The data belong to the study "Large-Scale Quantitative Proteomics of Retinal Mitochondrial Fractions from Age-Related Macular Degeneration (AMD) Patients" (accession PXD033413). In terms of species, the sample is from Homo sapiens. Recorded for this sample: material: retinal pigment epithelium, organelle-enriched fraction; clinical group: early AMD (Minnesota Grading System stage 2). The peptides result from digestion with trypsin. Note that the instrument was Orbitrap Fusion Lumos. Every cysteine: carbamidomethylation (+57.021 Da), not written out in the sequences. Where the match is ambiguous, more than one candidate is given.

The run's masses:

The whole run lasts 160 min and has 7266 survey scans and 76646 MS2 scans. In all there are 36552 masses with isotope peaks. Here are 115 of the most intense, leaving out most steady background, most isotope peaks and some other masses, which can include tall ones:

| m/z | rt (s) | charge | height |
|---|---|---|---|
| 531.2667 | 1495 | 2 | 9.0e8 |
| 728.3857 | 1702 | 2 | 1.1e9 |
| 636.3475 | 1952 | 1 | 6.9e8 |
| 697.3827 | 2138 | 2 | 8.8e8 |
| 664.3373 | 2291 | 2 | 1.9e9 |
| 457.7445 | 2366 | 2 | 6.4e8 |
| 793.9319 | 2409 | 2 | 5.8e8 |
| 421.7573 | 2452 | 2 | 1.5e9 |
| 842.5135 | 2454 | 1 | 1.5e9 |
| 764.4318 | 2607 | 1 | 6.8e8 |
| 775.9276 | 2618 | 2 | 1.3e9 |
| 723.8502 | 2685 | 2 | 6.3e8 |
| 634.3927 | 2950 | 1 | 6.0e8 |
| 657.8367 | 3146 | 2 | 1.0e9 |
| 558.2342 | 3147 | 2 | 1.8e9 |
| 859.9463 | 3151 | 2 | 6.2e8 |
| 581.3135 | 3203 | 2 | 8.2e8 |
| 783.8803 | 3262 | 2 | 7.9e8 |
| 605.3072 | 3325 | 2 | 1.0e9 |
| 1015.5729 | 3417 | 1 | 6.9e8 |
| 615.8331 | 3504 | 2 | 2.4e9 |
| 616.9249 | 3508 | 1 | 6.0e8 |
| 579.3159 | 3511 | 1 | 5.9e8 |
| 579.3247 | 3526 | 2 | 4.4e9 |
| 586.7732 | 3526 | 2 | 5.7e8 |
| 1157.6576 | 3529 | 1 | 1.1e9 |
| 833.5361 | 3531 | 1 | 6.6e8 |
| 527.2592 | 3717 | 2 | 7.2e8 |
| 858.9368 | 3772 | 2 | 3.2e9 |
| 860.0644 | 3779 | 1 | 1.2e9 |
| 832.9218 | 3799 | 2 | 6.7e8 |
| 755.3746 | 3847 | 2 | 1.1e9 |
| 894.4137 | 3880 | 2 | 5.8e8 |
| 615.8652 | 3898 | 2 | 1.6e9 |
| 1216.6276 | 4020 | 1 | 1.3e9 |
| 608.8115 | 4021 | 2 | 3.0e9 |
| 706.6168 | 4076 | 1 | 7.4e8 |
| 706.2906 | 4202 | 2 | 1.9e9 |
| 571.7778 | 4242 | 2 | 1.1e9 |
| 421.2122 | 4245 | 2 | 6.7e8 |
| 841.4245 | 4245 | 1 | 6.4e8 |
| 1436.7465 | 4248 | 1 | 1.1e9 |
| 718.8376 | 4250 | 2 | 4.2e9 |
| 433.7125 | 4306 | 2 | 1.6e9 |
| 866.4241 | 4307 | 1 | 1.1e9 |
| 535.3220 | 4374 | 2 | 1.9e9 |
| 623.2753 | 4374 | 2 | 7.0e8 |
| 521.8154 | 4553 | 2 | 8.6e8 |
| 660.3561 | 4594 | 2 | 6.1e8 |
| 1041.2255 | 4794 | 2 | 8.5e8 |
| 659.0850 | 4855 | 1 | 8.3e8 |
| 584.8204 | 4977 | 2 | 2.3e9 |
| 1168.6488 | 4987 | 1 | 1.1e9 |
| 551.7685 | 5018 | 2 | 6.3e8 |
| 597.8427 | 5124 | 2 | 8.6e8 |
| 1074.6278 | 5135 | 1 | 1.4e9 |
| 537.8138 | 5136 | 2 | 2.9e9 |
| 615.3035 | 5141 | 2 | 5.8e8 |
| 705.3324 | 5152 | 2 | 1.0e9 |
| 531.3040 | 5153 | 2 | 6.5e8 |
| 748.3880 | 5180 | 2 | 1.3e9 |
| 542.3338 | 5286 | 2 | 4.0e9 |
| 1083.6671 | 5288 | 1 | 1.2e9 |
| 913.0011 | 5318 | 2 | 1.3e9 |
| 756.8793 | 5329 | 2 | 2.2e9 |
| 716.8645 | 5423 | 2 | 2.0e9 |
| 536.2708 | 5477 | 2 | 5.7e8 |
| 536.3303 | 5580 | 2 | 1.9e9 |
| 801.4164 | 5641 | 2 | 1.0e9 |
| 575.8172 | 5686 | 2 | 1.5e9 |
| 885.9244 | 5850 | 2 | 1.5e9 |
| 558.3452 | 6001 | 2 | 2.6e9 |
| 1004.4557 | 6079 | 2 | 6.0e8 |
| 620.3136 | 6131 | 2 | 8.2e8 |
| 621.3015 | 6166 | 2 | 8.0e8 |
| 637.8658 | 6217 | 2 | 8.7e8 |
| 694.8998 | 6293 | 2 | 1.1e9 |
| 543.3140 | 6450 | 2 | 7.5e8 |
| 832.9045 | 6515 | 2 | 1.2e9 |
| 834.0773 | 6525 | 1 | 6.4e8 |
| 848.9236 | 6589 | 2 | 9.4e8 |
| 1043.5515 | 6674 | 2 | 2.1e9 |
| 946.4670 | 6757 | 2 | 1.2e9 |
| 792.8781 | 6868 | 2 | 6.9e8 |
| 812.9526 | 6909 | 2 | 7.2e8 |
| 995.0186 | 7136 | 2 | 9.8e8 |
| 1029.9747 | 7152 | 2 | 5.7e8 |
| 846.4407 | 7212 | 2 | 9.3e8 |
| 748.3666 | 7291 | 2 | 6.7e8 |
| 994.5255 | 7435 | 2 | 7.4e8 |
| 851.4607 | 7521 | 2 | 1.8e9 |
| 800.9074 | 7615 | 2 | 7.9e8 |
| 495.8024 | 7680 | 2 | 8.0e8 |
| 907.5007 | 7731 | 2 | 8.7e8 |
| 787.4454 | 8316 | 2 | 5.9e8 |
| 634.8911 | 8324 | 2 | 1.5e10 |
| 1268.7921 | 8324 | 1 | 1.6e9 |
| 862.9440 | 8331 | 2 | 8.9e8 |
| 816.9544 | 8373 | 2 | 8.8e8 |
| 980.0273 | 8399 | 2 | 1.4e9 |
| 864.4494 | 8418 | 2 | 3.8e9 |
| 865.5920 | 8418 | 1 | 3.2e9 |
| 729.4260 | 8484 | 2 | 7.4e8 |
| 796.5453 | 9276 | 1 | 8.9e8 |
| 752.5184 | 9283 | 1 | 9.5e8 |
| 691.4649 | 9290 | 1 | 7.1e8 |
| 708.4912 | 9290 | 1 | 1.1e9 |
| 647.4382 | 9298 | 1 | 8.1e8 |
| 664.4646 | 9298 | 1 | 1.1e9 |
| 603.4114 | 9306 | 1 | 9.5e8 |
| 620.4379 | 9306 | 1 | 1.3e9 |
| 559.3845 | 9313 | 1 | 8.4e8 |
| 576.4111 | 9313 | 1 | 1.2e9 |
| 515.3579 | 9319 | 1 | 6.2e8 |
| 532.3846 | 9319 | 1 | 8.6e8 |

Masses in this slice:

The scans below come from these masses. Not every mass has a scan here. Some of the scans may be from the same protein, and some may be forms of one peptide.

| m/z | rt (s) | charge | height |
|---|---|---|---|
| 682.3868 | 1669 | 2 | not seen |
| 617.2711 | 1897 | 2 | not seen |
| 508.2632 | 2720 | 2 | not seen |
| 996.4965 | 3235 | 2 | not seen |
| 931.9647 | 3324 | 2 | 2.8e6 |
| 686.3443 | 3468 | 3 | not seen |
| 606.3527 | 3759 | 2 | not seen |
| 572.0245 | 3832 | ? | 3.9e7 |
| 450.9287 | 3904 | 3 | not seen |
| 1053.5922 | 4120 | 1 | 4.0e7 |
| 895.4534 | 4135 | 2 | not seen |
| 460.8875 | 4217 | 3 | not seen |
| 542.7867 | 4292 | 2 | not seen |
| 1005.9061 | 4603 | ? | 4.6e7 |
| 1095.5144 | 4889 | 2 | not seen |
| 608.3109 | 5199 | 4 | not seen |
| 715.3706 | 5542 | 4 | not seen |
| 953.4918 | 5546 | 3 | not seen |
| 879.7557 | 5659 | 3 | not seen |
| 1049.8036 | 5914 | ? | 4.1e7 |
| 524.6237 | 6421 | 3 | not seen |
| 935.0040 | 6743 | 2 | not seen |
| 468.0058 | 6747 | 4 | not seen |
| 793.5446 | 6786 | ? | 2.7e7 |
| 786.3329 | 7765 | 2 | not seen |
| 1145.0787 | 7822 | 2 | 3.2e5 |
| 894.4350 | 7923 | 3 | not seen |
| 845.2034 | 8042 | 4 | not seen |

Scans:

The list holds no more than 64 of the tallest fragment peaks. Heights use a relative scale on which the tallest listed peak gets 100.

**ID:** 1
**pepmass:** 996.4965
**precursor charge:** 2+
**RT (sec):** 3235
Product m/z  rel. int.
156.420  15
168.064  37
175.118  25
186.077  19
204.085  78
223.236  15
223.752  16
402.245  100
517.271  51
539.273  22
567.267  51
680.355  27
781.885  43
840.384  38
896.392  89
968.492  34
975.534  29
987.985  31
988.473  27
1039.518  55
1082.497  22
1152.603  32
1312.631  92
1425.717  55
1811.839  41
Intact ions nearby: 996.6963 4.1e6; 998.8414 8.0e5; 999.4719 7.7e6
Interpretation: INMAHLCIAGSHAVN(deam)GVAR, probability 98%
Source protein: Glycogen phosphorylase, muscle form (PYGM, P11217)
Annotation: y1 = 175.12 | y4 = 402.25 | y5 = 517.27 | a5 = 539.27 | b5 = 567.27 | b6 = 680.36 | y15 2+ = 781.89 | b7 = 840.38 | y10 = 968.49 | parent-NH3 2+ = 987.99 | y11 = 1039.52 | y12 = 1152.60 | y13 = 1312.63 | y14 = 1425.72

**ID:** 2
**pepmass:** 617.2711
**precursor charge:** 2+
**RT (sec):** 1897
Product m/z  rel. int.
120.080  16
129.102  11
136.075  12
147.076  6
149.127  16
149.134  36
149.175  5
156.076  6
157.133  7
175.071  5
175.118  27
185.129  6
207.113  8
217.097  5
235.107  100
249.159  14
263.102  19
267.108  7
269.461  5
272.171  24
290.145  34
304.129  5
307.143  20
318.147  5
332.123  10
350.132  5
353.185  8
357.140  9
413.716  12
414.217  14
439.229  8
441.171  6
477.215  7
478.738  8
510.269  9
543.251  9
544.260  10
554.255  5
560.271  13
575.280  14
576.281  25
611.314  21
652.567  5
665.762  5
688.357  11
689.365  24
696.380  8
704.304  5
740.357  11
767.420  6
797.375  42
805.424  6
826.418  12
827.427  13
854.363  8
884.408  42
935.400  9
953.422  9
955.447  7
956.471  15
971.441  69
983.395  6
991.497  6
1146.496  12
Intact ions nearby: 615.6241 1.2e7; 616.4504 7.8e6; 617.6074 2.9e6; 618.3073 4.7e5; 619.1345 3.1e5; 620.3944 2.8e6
Interpretation: DFSSGETATYR, probability 99%
Source protein: Tyrosine-protein phosphatase non-receptor type 13 (PTPN13, Q12923)
Annotation: imm. F = 120.08 | imm. Y = 136.08 | internal-SS-CO = 147.08 | internal-SS = 175.07 | y1 = 175.12 | a2 = 235.11 | b2 = 263.10 | b3-H2O = 332.12 | b3 = 350.13 | y3 = 439.23 | y9-H2O 2+ = 477.22 | y4 = 510.27 | y5 = 611.31 | y6 = 740.36 | y7 = 797.38 | y8 = 884.41 | y9-H2O = 953.42 | y9 = 971.44

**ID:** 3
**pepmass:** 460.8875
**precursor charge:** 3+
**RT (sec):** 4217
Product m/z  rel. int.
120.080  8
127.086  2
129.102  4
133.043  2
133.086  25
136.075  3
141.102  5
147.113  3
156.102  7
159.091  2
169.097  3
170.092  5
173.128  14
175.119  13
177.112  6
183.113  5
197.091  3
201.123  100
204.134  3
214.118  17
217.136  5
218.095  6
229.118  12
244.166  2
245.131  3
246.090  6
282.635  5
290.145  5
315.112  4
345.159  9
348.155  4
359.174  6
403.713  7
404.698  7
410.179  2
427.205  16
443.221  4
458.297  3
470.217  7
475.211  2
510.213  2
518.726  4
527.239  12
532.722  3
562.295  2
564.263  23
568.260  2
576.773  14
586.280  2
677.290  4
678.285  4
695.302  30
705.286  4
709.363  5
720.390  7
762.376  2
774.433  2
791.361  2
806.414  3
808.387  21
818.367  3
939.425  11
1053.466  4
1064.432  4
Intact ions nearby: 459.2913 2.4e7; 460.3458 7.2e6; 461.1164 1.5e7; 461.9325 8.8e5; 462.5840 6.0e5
Interpretation: DIVNMLMHHDR, probability 99%
Source protein: Glycogen phosphorylase, muscle form (PYGM, P11217) (or a close relative)
Annotation: y1 = 175.12 | a2 = 201.12 | internal-VN = 214.12 | internal-ML-CO = 217.14 | internal-NM-CO = 218.10 | b2 = 229.12 | internal-ML = 245.13 | internal-NM = 246.09 | y4 2+ = 282.64 | y2 = 290.15 | internal-VNM = 345.16 | y5 2+ = 348.16 | internal-NML = 359.17 | y6 2+ = 404.70 | y3-NH3 = 410.18 | y3 = 427.21 | y7 2+ = 470.22 | y8-NH3 2+ = 518.73 | y8 2+ = 527.24 | y4 = 564.26 | y9-NH3 2+ = 568.26 | y9 2+ = 576.77 | y5-H2O = 677.29 | y5 = 695.30 | y6-NH3 = 791.36 | y6 = 808.39 | y7 = 939.43 | y8 = 1053.47

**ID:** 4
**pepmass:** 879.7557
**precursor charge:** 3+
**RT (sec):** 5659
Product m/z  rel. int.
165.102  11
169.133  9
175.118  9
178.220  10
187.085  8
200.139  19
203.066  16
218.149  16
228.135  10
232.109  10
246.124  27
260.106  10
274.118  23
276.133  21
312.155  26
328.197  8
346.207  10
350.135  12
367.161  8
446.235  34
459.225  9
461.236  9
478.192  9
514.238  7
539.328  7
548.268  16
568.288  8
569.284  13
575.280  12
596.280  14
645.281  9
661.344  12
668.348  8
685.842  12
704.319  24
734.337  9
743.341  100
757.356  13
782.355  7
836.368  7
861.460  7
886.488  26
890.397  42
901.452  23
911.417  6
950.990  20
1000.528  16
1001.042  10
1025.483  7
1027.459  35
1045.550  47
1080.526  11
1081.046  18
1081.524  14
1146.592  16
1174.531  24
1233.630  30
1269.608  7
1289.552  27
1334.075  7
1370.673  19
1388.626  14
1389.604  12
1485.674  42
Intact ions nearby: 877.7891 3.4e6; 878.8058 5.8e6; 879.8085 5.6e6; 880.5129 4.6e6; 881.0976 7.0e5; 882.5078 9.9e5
Interpretation: SDFQCVVGFGGIHSTPSTVLSDQAK, probability 99%
Source protein: Kelch-like protein 22 (KLHL22, Q53GT1)
Annotation: y2-H2O = 200.14 | b2 = 203.07 | y2 = 218.15 | internal-GGI = 228.14 | y3-H2O = 328.20 | y3 = 346.21 | b3 = 350.14 | y4 = 461.24 | b4 = 478.19 | y5 = 548.27 | y6 = 661.34 | y13 2+ = 685.84 | b7 = 836.37 | y8 = 861.46 | y18 2+ = 901.45 | y19 2+ = 950.99 | y20 2+ = 1000.53 | y10 = 1045.55 | y21 2+ = 1080.53 | y11 = 1146.59 | y12 = 1233.63 | y13 = 1370.67
Probably mixed in: SWPVDFHWEEPSSR, 2+, precursor 879.89. Ions: y1 = 175.12 | b2 = 274.12 | y4 = 446.24 | y5 = 575.28 | y6 = 704.32 | y7 = 890.40 | y8 = 1027.46 | y9 = 1174.53 | y10 = 1289.55 | y11 = 1388.63 | y12 = 1485.67

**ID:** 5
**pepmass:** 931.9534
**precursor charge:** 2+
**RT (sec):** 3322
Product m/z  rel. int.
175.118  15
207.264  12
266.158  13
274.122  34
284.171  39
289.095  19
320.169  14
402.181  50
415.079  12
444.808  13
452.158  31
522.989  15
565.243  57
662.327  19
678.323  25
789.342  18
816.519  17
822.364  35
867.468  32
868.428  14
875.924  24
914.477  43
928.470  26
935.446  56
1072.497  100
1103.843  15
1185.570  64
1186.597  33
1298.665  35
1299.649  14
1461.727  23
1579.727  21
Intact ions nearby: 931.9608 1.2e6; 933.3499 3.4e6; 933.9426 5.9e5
Interpretation: ICQYLLHLCSYQHK, probability 99%
Source protein: Tyrosine-protein phosphatase non-receptor type 13 (PTPN13, Q12923)
Annotation: y2-H2O = 266.16 | b2 = 274.12 | y2 = 284.17 | internal-CQ = 289.10 | b3 = 402.18 | internal-CQY = 452.16 | b4 = 565.24 | y5 = 662.33 | b5 = 678.32 | y6 = 822.36 | b7 = 928.47 | y7 = 935.45 | y8 = 1072.50 | y9 = 1185.57 | y10 = 1298.67 | y11 = 1461.73 | b12 = 1579.73

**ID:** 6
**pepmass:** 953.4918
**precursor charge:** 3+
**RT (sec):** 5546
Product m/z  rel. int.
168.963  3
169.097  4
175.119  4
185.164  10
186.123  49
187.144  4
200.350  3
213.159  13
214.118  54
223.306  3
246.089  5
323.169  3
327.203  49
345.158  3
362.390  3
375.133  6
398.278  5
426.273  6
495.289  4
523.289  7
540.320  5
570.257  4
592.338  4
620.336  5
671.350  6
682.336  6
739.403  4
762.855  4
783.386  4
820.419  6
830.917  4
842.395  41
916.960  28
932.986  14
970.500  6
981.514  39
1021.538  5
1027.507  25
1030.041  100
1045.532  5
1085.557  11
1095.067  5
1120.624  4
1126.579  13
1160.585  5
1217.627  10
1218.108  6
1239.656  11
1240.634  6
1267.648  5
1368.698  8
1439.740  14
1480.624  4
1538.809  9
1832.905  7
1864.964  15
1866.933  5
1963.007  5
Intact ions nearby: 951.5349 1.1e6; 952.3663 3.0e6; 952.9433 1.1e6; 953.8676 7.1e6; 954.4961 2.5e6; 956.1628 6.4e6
Interpretation: NVIVNMEPPPQTVAELVGKPSHQMSR, probability 99%
Source protein: Tyrosine-protein phosphatase non-receptor type 13 (PTPN13, Q12923)
Annotation: y1 = 175.12 | internal-VI-CO = 185.16 | a2 = 186.12 | internal-VI = 213.16 | b2 = 214.12 | internal-NM = 246.09 | internal-PPQ = 323.17 | b3 = 327.20 | internal-VNM = 345.16 | internal-NME = 375.13 | a4 = 398.28 | b4 = 426.27 | b5-NH3 = 523.29 | b5 = 540.32 | y11 2+ = 620.34 | b6 = 671.35 | y7 = 842.40 | y17 2+ = 932.99 | y8 = 970.50 | y18 2+ = 981.51 | y19-NH3 2+ = 1021.54 | y9 = 1027.51 | y19 2+ = 1030.04 | y20-H2O 2+ = 1085.56 | y10 = 1126.58 | y11 = 1239.66 | y12 = 1368.70 | y13 = 1439.74 | y14 = 1538.81 | y17 = 1864.96

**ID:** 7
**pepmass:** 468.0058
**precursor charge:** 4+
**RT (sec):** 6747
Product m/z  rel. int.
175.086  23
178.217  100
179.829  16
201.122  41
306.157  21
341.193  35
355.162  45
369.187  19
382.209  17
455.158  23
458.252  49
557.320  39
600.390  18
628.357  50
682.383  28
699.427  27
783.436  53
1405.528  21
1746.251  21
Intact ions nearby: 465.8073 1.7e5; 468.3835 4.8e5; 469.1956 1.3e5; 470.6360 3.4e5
Interpretation: RPFGVAVMDITDIIHGK, probability 90%
Source protein: Dedicator of cytokinesis protein 5 (DOCK5, Q9H7D0)
Annotation: y3 = 341.19 | b4 = 458.25 | b5 = 557.32 | b6 = 628.36 | y6 = 682.38 | y7 = 783.44

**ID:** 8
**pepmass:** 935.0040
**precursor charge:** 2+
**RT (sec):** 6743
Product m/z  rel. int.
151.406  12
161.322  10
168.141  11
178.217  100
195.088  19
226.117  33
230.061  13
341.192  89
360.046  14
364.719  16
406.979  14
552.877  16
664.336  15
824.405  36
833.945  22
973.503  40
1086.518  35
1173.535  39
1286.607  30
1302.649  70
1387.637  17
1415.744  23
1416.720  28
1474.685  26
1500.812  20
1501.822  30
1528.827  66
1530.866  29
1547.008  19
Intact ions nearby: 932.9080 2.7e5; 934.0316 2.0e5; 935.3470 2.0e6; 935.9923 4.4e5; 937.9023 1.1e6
Interpretation: RPFGVAVMDITDIIHGK, probability 90%
Source protein: Dedicator of cytokinesis protein 5 (DOCK5, Q9H7D0)
Annotation: y3 = 341.19 | b9 = 973.50 | b12 = 1302.65 | b13 = 1415.74 | b14 = 1528.83

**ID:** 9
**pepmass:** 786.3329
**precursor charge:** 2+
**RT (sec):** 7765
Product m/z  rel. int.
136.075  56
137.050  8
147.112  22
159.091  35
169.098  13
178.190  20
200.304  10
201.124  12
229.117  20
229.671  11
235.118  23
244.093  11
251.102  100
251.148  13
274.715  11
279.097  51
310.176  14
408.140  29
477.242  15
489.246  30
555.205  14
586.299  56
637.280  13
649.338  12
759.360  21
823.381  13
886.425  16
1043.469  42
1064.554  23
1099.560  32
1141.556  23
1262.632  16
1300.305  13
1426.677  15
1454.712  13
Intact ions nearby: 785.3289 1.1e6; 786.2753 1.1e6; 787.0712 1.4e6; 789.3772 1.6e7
Interpretation: DYEFMWNPHLGY, probability 99%
Source protein: Creatine kinase B-type (CKB, P12277)
Annotation: imm. Y = 136.08 | imm. W = 159.09 | internal-PH = 235.12 | a2 = 251.10 | internal-HL = 251.15 | b2 = 279.10 | b3 = 408.14 | y4 = 489.25 | b4 = 555.21 | y5 = 586.30 | y7 = 886.43

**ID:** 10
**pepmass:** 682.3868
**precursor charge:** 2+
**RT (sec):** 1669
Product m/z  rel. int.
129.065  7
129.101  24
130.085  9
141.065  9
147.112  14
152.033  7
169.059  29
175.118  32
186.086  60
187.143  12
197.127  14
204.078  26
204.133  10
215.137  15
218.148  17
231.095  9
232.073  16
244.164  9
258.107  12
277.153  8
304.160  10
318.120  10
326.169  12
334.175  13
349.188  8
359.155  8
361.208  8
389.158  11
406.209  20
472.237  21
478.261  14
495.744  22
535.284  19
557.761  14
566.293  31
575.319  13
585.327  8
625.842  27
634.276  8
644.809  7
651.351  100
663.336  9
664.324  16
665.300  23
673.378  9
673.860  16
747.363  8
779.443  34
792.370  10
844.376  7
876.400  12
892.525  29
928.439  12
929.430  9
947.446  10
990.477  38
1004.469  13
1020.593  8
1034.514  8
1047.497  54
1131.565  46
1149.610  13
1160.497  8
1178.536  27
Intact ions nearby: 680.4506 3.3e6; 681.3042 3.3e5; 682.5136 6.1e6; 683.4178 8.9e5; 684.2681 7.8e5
Interpretation: LTEQLKPLHER, probability 99%
Source protein: Dedicator of cytokinesis protein 5 (DOCK5, Q9H7D0)
Annotation: y1 = 175.12 | a2 = 187.14 | b2-H2O = 197.13 | b2 = 215.14 | y2 = 304.16 | b3-H2O = 326.17 | internal-TEQ = 359.16 | b4 = 472.24 | y9 2+ = 575.32 | b5 = 585.33 | y10 2+ = 625.84 | y5 = 651.35 | parent-H2O 2+ = 673.38 | parent-NH3 2+ = 673.86 | y6 = 779.44 | y7 = 892.53 | y8 = 1020.59 | y9 = 1149.61
Probably mixed in: GQMGPTEQGPYAK, 2+, precursor 682.32. Ions: y1 = 147.11 | b2 = 186.09 | y2 = 218.15 | y4 = 478.26 | y5 = 535.28 | y9 = 990.48 | y10 = 1047.50 | y11 = 1178.54

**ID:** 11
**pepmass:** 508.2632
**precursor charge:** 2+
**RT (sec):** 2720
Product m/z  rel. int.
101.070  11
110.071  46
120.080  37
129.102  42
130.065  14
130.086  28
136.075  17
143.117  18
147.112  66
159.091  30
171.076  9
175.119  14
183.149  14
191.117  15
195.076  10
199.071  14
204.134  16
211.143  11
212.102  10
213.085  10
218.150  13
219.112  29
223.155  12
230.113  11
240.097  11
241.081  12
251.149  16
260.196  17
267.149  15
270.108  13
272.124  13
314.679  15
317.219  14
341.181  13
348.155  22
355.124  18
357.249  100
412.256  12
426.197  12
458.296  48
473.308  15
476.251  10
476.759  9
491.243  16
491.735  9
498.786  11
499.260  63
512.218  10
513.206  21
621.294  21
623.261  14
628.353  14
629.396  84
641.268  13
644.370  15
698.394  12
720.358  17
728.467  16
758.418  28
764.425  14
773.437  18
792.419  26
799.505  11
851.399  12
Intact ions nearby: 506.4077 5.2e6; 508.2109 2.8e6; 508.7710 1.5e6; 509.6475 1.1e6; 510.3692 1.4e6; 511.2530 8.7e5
Interpretation: QENWTPLK, probability 99%
Source protein: Tyrosine-protein phosphatase non-receptor type 13 (PTPN13, Q12923)
Annotation: a1 = 101.07 | y1-H2O = 129.10 | y1-NH3 = 130.09 | y1 = 147.11 | imm. W = 159.09 | a2 = 230.11 | b2-H2O = 240.10 | b2-NH3 = 241.08 | y2 = 260.20 | b3-NH3 = 355.12 | y3 = 357.25 | y4 = 458.30 | parent-H2O 2+ = 499.26 | b5-H2O = 641.27 | y5 = 644.37 | y6 = 758.42 | b7-H2O = 851.40

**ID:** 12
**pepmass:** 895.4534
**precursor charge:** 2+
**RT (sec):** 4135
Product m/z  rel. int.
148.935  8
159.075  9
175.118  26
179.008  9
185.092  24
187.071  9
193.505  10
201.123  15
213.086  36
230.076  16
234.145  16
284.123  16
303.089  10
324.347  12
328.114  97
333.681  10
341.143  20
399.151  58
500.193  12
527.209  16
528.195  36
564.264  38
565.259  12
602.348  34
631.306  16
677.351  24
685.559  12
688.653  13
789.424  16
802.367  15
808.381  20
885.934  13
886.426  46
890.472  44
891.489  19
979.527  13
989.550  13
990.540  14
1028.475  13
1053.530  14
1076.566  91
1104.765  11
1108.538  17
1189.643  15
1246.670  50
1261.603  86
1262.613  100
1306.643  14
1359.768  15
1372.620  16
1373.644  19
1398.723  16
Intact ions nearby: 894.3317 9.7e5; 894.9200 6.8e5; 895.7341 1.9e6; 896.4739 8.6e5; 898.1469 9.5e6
Interpretation: NDNSLGISVTGGVNTSVR, probability 99%
Source protein: Tyrosine-protein phosphatase non-receptor type 13 (PTPN13, Q12923)
Annotation: y1 = 175.12 | b2 = 230.08 | b5-NH3 = 527.21 | y8 = 789.42 | y9 = 890.47 | y10 = 989.55 | y11 = 1076.57 | y12 = 1189.64 | y13 = 1246.67 | y14 = 1359.77

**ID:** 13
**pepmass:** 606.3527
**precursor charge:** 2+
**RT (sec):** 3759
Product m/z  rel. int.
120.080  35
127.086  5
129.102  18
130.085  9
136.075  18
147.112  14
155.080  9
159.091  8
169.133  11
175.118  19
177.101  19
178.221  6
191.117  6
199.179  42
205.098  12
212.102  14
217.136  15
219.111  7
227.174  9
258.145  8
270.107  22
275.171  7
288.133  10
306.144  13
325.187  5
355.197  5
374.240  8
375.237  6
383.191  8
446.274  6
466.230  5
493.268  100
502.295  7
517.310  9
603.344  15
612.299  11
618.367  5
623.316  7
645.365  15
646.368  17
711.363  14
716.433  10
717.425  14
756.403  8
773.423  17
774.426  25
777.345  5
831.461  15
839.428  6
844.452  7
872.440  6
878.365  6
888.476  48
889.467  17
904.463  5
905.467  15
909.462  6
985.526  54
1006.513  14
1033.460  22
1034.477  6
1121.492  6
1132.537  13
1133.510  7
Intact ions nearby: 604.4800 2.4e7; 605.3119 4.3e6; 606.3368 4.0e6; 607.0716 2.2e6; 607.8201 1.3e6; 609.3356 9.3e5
Interpretation: LLPGDLTQVQK, probability 99%
Source protein: Dedicator of cytokinesis protein 5 (DOCK5, Q9H7D0)
Annotation: y1-H2O = 129.10 | y1-NH3 = 130.09 | y1 = 147.11 | a2 = 199.18 | b2 = 227.17 | y2-NH3 = 258.15 | internal-PGD = 270.11 | y2 = 275.17 | y3 = 374.24 | internal-LPGD = 383.19 | y9 2+ = 493.27 | y4 = 502.30 | y5 = 603.34 | internal-PGDLTQ = 612.30 | y6 = 716.43 | y7 = 831.46 | y8 = 888.48 | y9 = 985.53

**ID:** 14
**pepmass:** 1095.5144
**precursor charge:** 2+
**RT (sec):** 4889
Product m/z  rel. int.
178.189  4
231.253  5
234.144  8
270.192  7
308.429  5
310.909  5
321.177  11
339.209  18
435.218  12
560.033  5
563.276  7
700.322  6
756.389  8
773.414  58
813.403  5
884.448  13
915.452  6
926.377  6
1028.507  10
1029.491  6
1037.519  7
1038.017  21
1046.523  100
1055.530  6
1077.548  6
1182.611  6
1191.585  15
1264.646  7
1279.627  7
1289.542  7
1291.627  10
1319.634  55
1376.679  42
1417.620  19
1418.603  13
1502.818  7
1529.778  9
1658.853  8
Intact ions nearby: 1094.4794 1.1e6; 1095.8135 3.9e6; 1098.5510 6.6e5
Interpretation: RLS(ph)CSELSLYQPLQNSSK, probability 80%; RLSCS(ph)ELSLYQPLQNSSK, probability 20%
Source protein: Tyrosine-protein phosphatase non-receptor type 13 (PTPN13, Q12923)
Annotation (first sequence): y2 = 234.14 | b2 = 270.19 | y3 = 321.18 | b3-H3PO4 = 339.21 | y4 = 435.22 | y5 = 563.28 | y7-NH3 = 756.39 | y7 = 773.41 | y8-NH3 = 884.45 | b7 = 926.38 | b9-H3PO4 = 1028.51 | parent-H3PO4 2+ = 1046.52 | b10-H3PO4 = 1191.59 | y11 = 1264.65 | b11-H3PO4 = 1319.63 | b11 = 1417.62 | b13-H3PO4 = 1529.78

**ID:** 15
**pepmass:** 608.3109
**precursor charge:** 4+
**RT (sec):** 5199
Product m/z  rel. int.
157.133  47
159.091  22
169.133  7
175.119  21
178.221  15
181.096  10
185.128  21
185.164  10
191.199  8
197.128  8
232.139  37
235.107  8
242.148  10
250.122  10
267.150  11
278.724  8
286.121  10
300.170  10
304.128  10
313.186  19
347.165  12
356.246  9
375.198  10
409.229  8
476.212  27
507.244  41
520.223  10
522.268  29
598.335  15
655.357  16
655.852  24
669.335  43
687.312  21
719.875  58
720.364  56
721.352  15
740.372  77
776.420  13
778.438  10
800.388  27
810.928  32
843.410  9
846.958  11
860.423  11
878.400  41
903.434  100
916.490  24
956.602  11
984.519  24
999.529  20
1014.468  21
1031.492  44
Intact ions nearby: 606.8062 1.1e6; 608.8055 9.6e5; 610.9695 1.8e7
Interpretation: VLQHALAHEPVNELSALMEDGR via the M+1 peak, probability 90%
Source protein: Tetratricopeptide repeat protein 21B (TTC21B, Q7Z4L5)
Annotation: y1 = 175.12 | a2 = 185.16 | y2 = 232.14 | y5 2+ = 304.13 | y3 = 347.17 | y4 = 476.21 | b11 2+ = 598.34 | b12 2+ = 655.36 | b13 2+ = 719.88 | b14 2+ = 776.42 | b15-H2O 2+ = 810.93 | y8 = 878.40 | b9 = 999.53

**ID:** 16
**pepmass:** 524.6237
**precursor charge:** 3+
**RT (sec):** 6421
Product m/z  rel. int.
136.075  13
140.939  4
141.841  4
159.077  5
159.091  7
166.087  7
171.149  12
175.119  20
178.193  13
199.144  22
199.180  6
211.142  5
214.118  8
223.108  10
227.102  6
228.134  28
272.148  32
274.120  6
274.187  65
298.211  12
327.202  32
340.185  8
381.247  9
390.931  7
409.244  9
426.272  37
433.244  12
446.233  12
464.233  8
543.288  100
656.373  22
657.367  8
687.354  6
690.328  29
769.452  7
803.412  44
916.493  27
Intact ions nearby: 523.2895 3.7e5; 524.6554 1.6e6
Interpretation: KMGFPEIILPGDVR, probability 99%
Source protein: Dedicator of cytokinesis protein 5 (DOCK5, Q9H7D0)
Annotation: y1 = 175.12 | internal-LP = 211.14 | internal-PE = 227.10 | y5 2+ = 272.15 | y2 = 274.19 | internal-PEI = 340.19 | internal-ILPG = 381.25 | y4 = 446.23 | b4 = 464.23 | y5 = 543.29 | y6 = 656.37 | b6 = 690.33 | y7 = 769.45 | b7 = 803.41 | b8 = 916.49

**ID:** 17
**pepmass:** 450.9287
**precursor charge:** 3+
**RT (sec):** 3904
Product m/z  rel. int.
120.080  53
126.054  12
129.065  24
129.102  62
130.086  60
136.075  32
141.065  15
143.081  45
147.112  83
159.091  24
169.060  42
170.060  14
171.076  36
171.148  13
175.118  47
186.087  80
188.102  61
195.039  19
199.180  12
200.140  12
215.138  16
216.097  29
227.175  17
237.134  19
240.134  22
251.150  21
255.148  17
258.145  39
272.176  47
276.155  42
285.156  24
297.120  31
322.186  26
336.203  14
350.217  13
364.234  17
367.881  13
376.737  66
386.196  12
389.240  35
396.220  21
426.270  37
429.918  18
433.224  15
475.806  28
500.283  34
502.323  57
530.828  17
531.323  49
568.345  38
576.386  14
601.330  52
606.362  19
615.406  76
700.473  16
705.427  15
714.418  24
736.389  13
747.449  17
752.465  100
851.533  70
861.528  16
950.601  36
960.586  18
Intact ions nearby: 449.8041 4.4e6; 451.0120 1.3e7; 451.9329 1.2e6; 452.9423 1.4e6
Interpretation: NTGQVVHLLLEK, probability 99%
Source protein: Tyrosine-protein phosphatase non-receptor type 13 (PTPN13, Q12923)
Annotation: y1-H2O = 129.10 | y1-NH3 = 130.09 | y1 = 147.11 | internal-GQ = 186.09 | a2 = 188.10 | internal-LL-CO = 199.18 | b2 = 216.10 | internal-LL = 227.18 | internal-VH = 237.13 | internal-HL = 251.15 | y2-H2O = 258.15 | y2 = 276.16 | internal-GQV = 285.16 | internal-VVH = 336.20 | internal-VHL = 350.22 | internal-HLL = 364.23 | y6 2+ = 376.74 | y3 = 389.24 | y7 2+ = 426.27 | y8 2+ = 475.81 | y4 = 502.32 | y9-H2O 2+ = 530.83 | y9-NH3 2+ = 531.32 | y10 2+ = 568.35 | y5 = 615.41 | y6 = 752.47 | y7 = 851.53 | y8 = 950.60

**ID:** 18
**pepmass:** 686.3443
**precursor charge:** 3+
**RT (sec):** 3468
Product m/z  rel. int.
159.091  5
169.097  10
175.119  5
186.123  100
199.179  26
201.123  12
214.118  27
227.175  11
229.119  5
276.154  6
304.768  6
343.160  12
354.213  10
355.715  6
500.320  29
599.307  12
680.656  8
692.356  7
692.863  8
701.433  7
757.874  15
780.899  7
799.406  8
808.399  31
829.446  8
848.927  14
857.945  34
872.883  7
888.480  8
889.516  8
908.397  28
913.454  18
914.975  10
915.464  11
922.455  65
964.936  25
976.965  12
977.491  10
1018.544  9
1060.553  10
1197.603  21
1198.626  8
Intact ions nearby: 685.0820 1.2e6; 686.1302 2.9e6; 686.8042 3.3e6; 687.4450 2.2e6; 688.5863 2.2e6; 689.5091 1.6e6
Interpretation: NVEVTMSVHDEEGKLLEK, probability 90%
Source protein: Dedicator of cytokinesis protein 5 (DOCK5, Q9H7D0)
Annotation: a2 = 186.12 | internal-LL-CO = 199.18 | internal-VT = 201.12 | b2 = 214.12 | internal-LL = 227.18 | internal-VE = 229.12 | y2 = 276.15 | b3 = 343.16 | y10 2+ = 599.31 | y12 2+ = 692.36 | y12 2+ iso1 = 692.86 | y13 2+ = 757.87 | y14 2+ = 808.40 | y15-H2O 2+ = 848.93 | y16-H2O 2+ = 913.45 | y16 2+ = 922.46 | y9 = 1060.55 | y10 = 1197.60

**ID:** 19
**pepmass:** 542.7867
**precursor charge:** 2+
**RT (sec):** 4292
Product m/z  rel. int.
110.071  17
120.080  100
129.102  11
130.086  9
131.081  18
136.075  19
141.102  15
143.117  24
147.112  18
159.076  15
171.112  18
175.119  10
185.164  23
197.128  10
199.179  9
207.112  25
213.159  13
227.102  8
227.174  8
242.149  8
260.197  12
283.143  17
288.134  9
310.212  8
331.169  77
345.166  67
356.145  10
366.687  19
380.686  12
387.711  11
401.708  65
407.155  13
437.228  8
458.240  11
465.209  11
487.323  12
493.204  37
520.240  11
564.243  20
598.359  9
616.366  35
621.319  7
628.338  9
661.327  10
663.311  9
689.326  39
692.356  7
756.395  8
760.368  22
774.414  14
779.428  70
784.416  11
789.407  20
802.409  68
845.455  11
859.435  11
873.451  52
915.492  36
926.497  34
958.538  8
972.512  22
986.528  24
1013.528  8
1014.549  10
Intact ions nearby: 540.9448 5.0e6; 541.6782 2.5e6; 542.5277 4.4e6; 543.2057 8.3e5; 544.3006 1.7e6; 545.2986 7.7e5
Interpretation: ASFYENIIK, probability 99%
Source protein: Dedicator of cytokinesis protein 5 (DOCK5, Q9H7D0)
Annotation: imm. F = 120.08 | y1-H2O = 129.10 | y1-NH3 = 130.09 | a2 = 131.08 | imm. Y = 136.08 | y1 = 147.11 | b2 = 159.08 | y2 = 260.20 | b3-H2O = 288.13 | internal-YEN = 407.16 | y4 = 487.32 | internal-YENI = 520.24 | y5-H2O = 598.36 | y5 = 616.37 | y6 = 779.43 | y7 = 926.50 | y8 = 1013.53

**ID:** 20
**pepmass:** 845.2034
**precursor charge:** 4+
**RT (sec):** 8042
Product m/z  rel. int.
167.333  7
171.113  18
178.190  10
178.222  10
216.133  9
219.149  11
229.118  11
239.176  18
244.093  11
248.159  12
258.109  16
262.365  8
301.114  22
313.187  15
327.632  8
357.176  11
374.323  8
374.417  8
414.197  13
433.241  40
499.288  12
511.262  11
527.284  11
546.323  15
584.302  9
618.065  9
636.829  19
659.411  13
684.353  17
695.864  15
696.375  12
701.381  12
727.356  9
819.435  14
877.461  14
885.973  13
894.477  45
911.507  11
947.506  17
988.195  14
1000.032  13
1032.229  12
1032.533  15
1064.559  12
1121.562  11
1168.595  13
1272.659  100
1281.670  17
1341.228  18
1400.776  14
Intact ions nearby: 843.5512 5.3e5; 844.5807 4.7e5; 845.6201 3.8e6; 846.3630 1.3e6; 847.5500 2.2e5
Interpretation: GLLDQGIPSKELENLQELKPLDQCLIGQTK, probability 90%
Source protein: Tyrosine-protein phosphatase non-receptor type 13 (PTPN13, Q12923)
Annotation: b2 = 171.11 | internal-SK = 216.13 | internal-LD = 229.12 | internal-DQ = 244.09 | y2 = 248.16 | internal-QE = 258.11 | internal-DQG = 301.11 | internal-PSK = 313.19 | internal-LDQ = 357.18 | internal-LDQG = 414.20 | y4 = 433.24 | a5 = 499.29 | b5 = 527.28 | y5 = 546.32 | b6 = 584.30 | y11 2+ = 636.83 | y6 = 659.41 | internal-PSKELE = 684.35 | y7 = 819.44 | y15-NH3 2+ = 877.46 | y15 2+ = 885.97 | y23 3+ = 894.48 | y8 = 947.51 | b11-NH3 = 1121.56 | y11 = 1272.66 | y23 2+ = 1341.23 | y12 = 1400.78

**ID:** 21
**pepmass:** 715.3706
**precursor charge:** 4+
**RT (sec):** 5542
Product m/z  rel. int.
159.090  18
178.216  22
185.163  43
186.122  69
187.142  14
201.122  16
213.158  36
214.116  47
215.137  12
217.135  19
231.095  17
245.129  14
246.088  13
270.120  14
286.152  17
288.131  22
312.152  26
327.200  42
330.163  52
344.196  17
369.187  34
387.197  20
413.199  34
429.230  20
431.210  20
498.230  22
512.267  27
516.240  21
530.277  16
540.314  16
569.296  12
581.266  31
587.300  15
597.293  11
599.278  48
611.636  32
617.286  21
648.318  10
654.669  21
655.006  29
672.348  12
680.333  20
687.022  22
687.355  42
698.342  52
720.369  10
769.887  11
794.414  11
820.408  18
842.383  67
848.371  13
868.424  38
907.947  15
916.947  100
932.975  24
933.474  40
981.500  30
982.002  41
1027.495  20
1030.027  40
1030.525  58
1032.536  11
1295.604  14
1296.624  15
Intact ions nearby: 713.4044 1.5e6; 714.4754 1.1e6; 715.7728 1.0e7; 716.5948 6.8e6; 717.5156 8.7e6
The same neutral mass as scan 6, in a different charge state and at about the same time. The peaks in common include that scan's b2, b3, b5, y7, y9, y17 2+, y18 2+ and y19 2+.
Interpretation: NVIVNMEPPPQTVAELVGKPSHQMSR, probability 90%
Source protein: Tyrosine-protein phosphatase non-receptor type 13 (PTPN13, Q12923)
Annotation: a2 = 186.12 | b2 = 214.12 | b3 = 327.20 | b5 = 540.31 | y18 3+ = 654.67 | y18 3+ iso1 = 655.01 | y19 3+ = 687.02 | y19 3+ iso1 = 687.36 | y13 2+ = 720.37 | y7 = 842.38 | y17 2+ = 932.98 | y17 2+ iso1 = 933.47 | y18 2+ = 981.50 | y18 2+ iso1 = 982.00 | y9 = 1027.50 | y19 2+ = 1030.03 | y19 2+ iso1 = 1030.53

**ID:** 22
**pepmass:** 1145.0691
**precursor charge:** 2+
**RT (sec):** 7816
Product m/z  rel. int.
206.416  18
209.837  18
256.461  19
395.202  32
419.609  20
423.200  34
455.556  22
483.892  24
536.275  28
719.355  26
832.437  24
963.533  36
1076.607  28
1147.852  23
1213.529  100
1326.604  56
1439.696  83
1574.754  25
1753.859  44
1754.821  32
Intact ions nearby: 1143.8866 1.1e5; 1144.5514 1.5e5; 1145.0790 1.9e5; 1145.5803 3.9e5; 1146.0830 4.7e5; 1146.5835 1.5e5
Interpretation: LGDHLNSILLGMCEDVIYAR, probability 90%
Source protein: Tyrosine-protein phosphatase non-receptor type 13 (PTPN13, Q12923)
Annotation: a4 = 395.20 | b4 = 423.20 | b5 = 536.28 | b7-H2O = 719.36 | b8-H2O = 832.44 | b9 = 963.53 | b10 = 1076.61 | y10 = 1213.53 | y11 = 1326.60 | y12 = 1439.70 | y15 = 1753.86

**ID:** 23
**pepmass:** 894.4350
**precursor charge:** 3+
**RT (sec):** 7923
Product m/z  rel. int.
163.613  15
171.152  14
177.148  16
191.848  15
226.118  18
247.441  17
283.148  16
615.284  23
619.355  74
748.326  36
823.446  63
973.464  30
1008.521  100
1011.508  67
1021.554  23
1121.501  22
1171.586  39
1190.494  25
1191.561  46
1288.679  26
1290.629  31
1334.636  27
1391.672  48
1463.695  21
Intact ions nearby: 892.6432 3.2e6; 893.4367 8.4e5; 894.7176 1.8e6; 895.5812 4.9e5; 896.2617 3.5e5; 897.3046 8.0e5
Interpretation: AMRPQPEYFAVGYYGQGFPSFLR, probability 90%
Source protein: Dedicator of cytokinesis protein 5 (DOCK5, Q9H7D0)
Annotation: internal-PQ = 226.12 | y5 = 619.36 | y7 = 823.45 | b8 = 973.46 | y9 = 1008.52 | y10 = 1171.59 | b10 = 1191.56 | b11 = 1290.63 | y12 = 1391.67

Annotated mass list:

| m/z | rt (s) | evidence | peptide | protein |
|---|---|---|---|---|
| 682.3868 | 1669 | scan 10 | LTEQLKPLHER | DOCK5 |
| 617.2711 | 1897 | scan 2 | DFSSGETATYR | PTPN13 |
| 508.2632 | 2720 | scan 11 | QENWTPLK | PTPN13 |
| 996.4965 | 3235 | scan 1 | INMAHLCIAGSHAVN(deam)GVAR | PYGM |
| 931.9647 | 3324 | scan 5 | ICQYLLHLCSYQHK | PTPN13 |
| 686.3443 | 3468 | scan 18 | NVEVTMSVHDEEGKLLEK | DOCK5 |
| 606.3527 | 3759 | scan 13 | LLPGDLTQVQK | DOCK5 |
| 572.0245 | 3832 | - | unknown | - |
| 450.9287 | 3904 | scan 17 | NTGQVVHLLLEK | PTPN13 |
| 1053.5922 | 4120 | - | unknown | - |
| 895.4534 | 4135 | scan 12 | NDNSLGISVTGGVNTSVR | PTPN13 |
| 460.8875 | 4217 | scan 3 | DIVNMLMHHDR | PYGM (or a close relative) |
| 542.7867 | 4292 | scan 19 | ASFYENIIK | DOCK5 |
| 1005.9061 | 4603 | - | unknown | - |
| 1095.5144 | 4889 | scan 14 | RLS(ph)CSELSLYQPLQNSSK (site uncertain) | PTPN13 |
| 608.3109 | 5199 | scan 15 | VLQHALAHEPVNELSALMEDGR via the M+1 peak | TTC21B |
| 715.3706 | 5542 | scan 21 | NVIVNMEPPPQTVAELVGKPSHQMSR | PTPN13 |
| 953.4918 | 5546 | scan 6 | NVIVNMEPPPQTVAELVGKPSHQMSR | PTPN13 |
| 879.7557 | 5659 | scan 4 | SDFQCVVGFGGIHSTPSTVLSDQAK | KLHL22 |
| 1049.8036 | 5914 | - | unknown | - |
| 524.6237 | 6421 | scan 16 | KMGFPEIILPGDVR | DOCK5 |
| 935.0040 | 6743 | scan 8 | RPFGVAVMDITDIIHGK | DOCK5 |
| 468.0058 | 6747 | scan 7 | RPFGVAVMDITDIIHGK | DOCK5 |
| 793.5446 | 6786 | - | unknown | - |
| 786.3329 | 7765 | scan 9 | DYEFMWNPHLGY | CKB |
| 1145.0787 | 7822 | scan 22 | LGDHLNSILLGMCEDVIYAR | PTPN13 |
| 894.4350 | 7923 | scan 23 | AMRPQPEYFAVGYYGQGFPSFLR | DOCK5 |
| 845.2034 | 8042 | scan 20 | GLLDQGIPSKELENLQELKPLDQCLIGQTK | PTPN13 |

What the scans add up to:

- Scans 1 and 3: 2 peptides of Glycogen phosphorylase, muscle form (PYGM, P11217). These scans cover residues 440-458 and 761-771 of its 842 residues. 1 of the peptides could also come from a close relative.
- Scans 2, 5, 6, 11, 12, 14, 17, 20, 21 and 22: 9 peptides of Tyrosine-protein phosphatase non-receptor type 13 (PTPN13, Q12923). These scans cover residues 124-143, 312-322, 853-866, 934-951, 984-1009, 1374-1391, 1440-1451, 1764-1771 and 2206-2235 of its 2485 residues.
- Scans 7, 8, 10, 13, 16, 18, 19 and 23: 7 peptides of Dedicator of cytokinesis protein 5 (DOCK5, Q9H7D0). These scans cover residues 320-336, 405-415, 430-443, 465-482, 1346-1377 and 1611-1621 of its 1870 residues.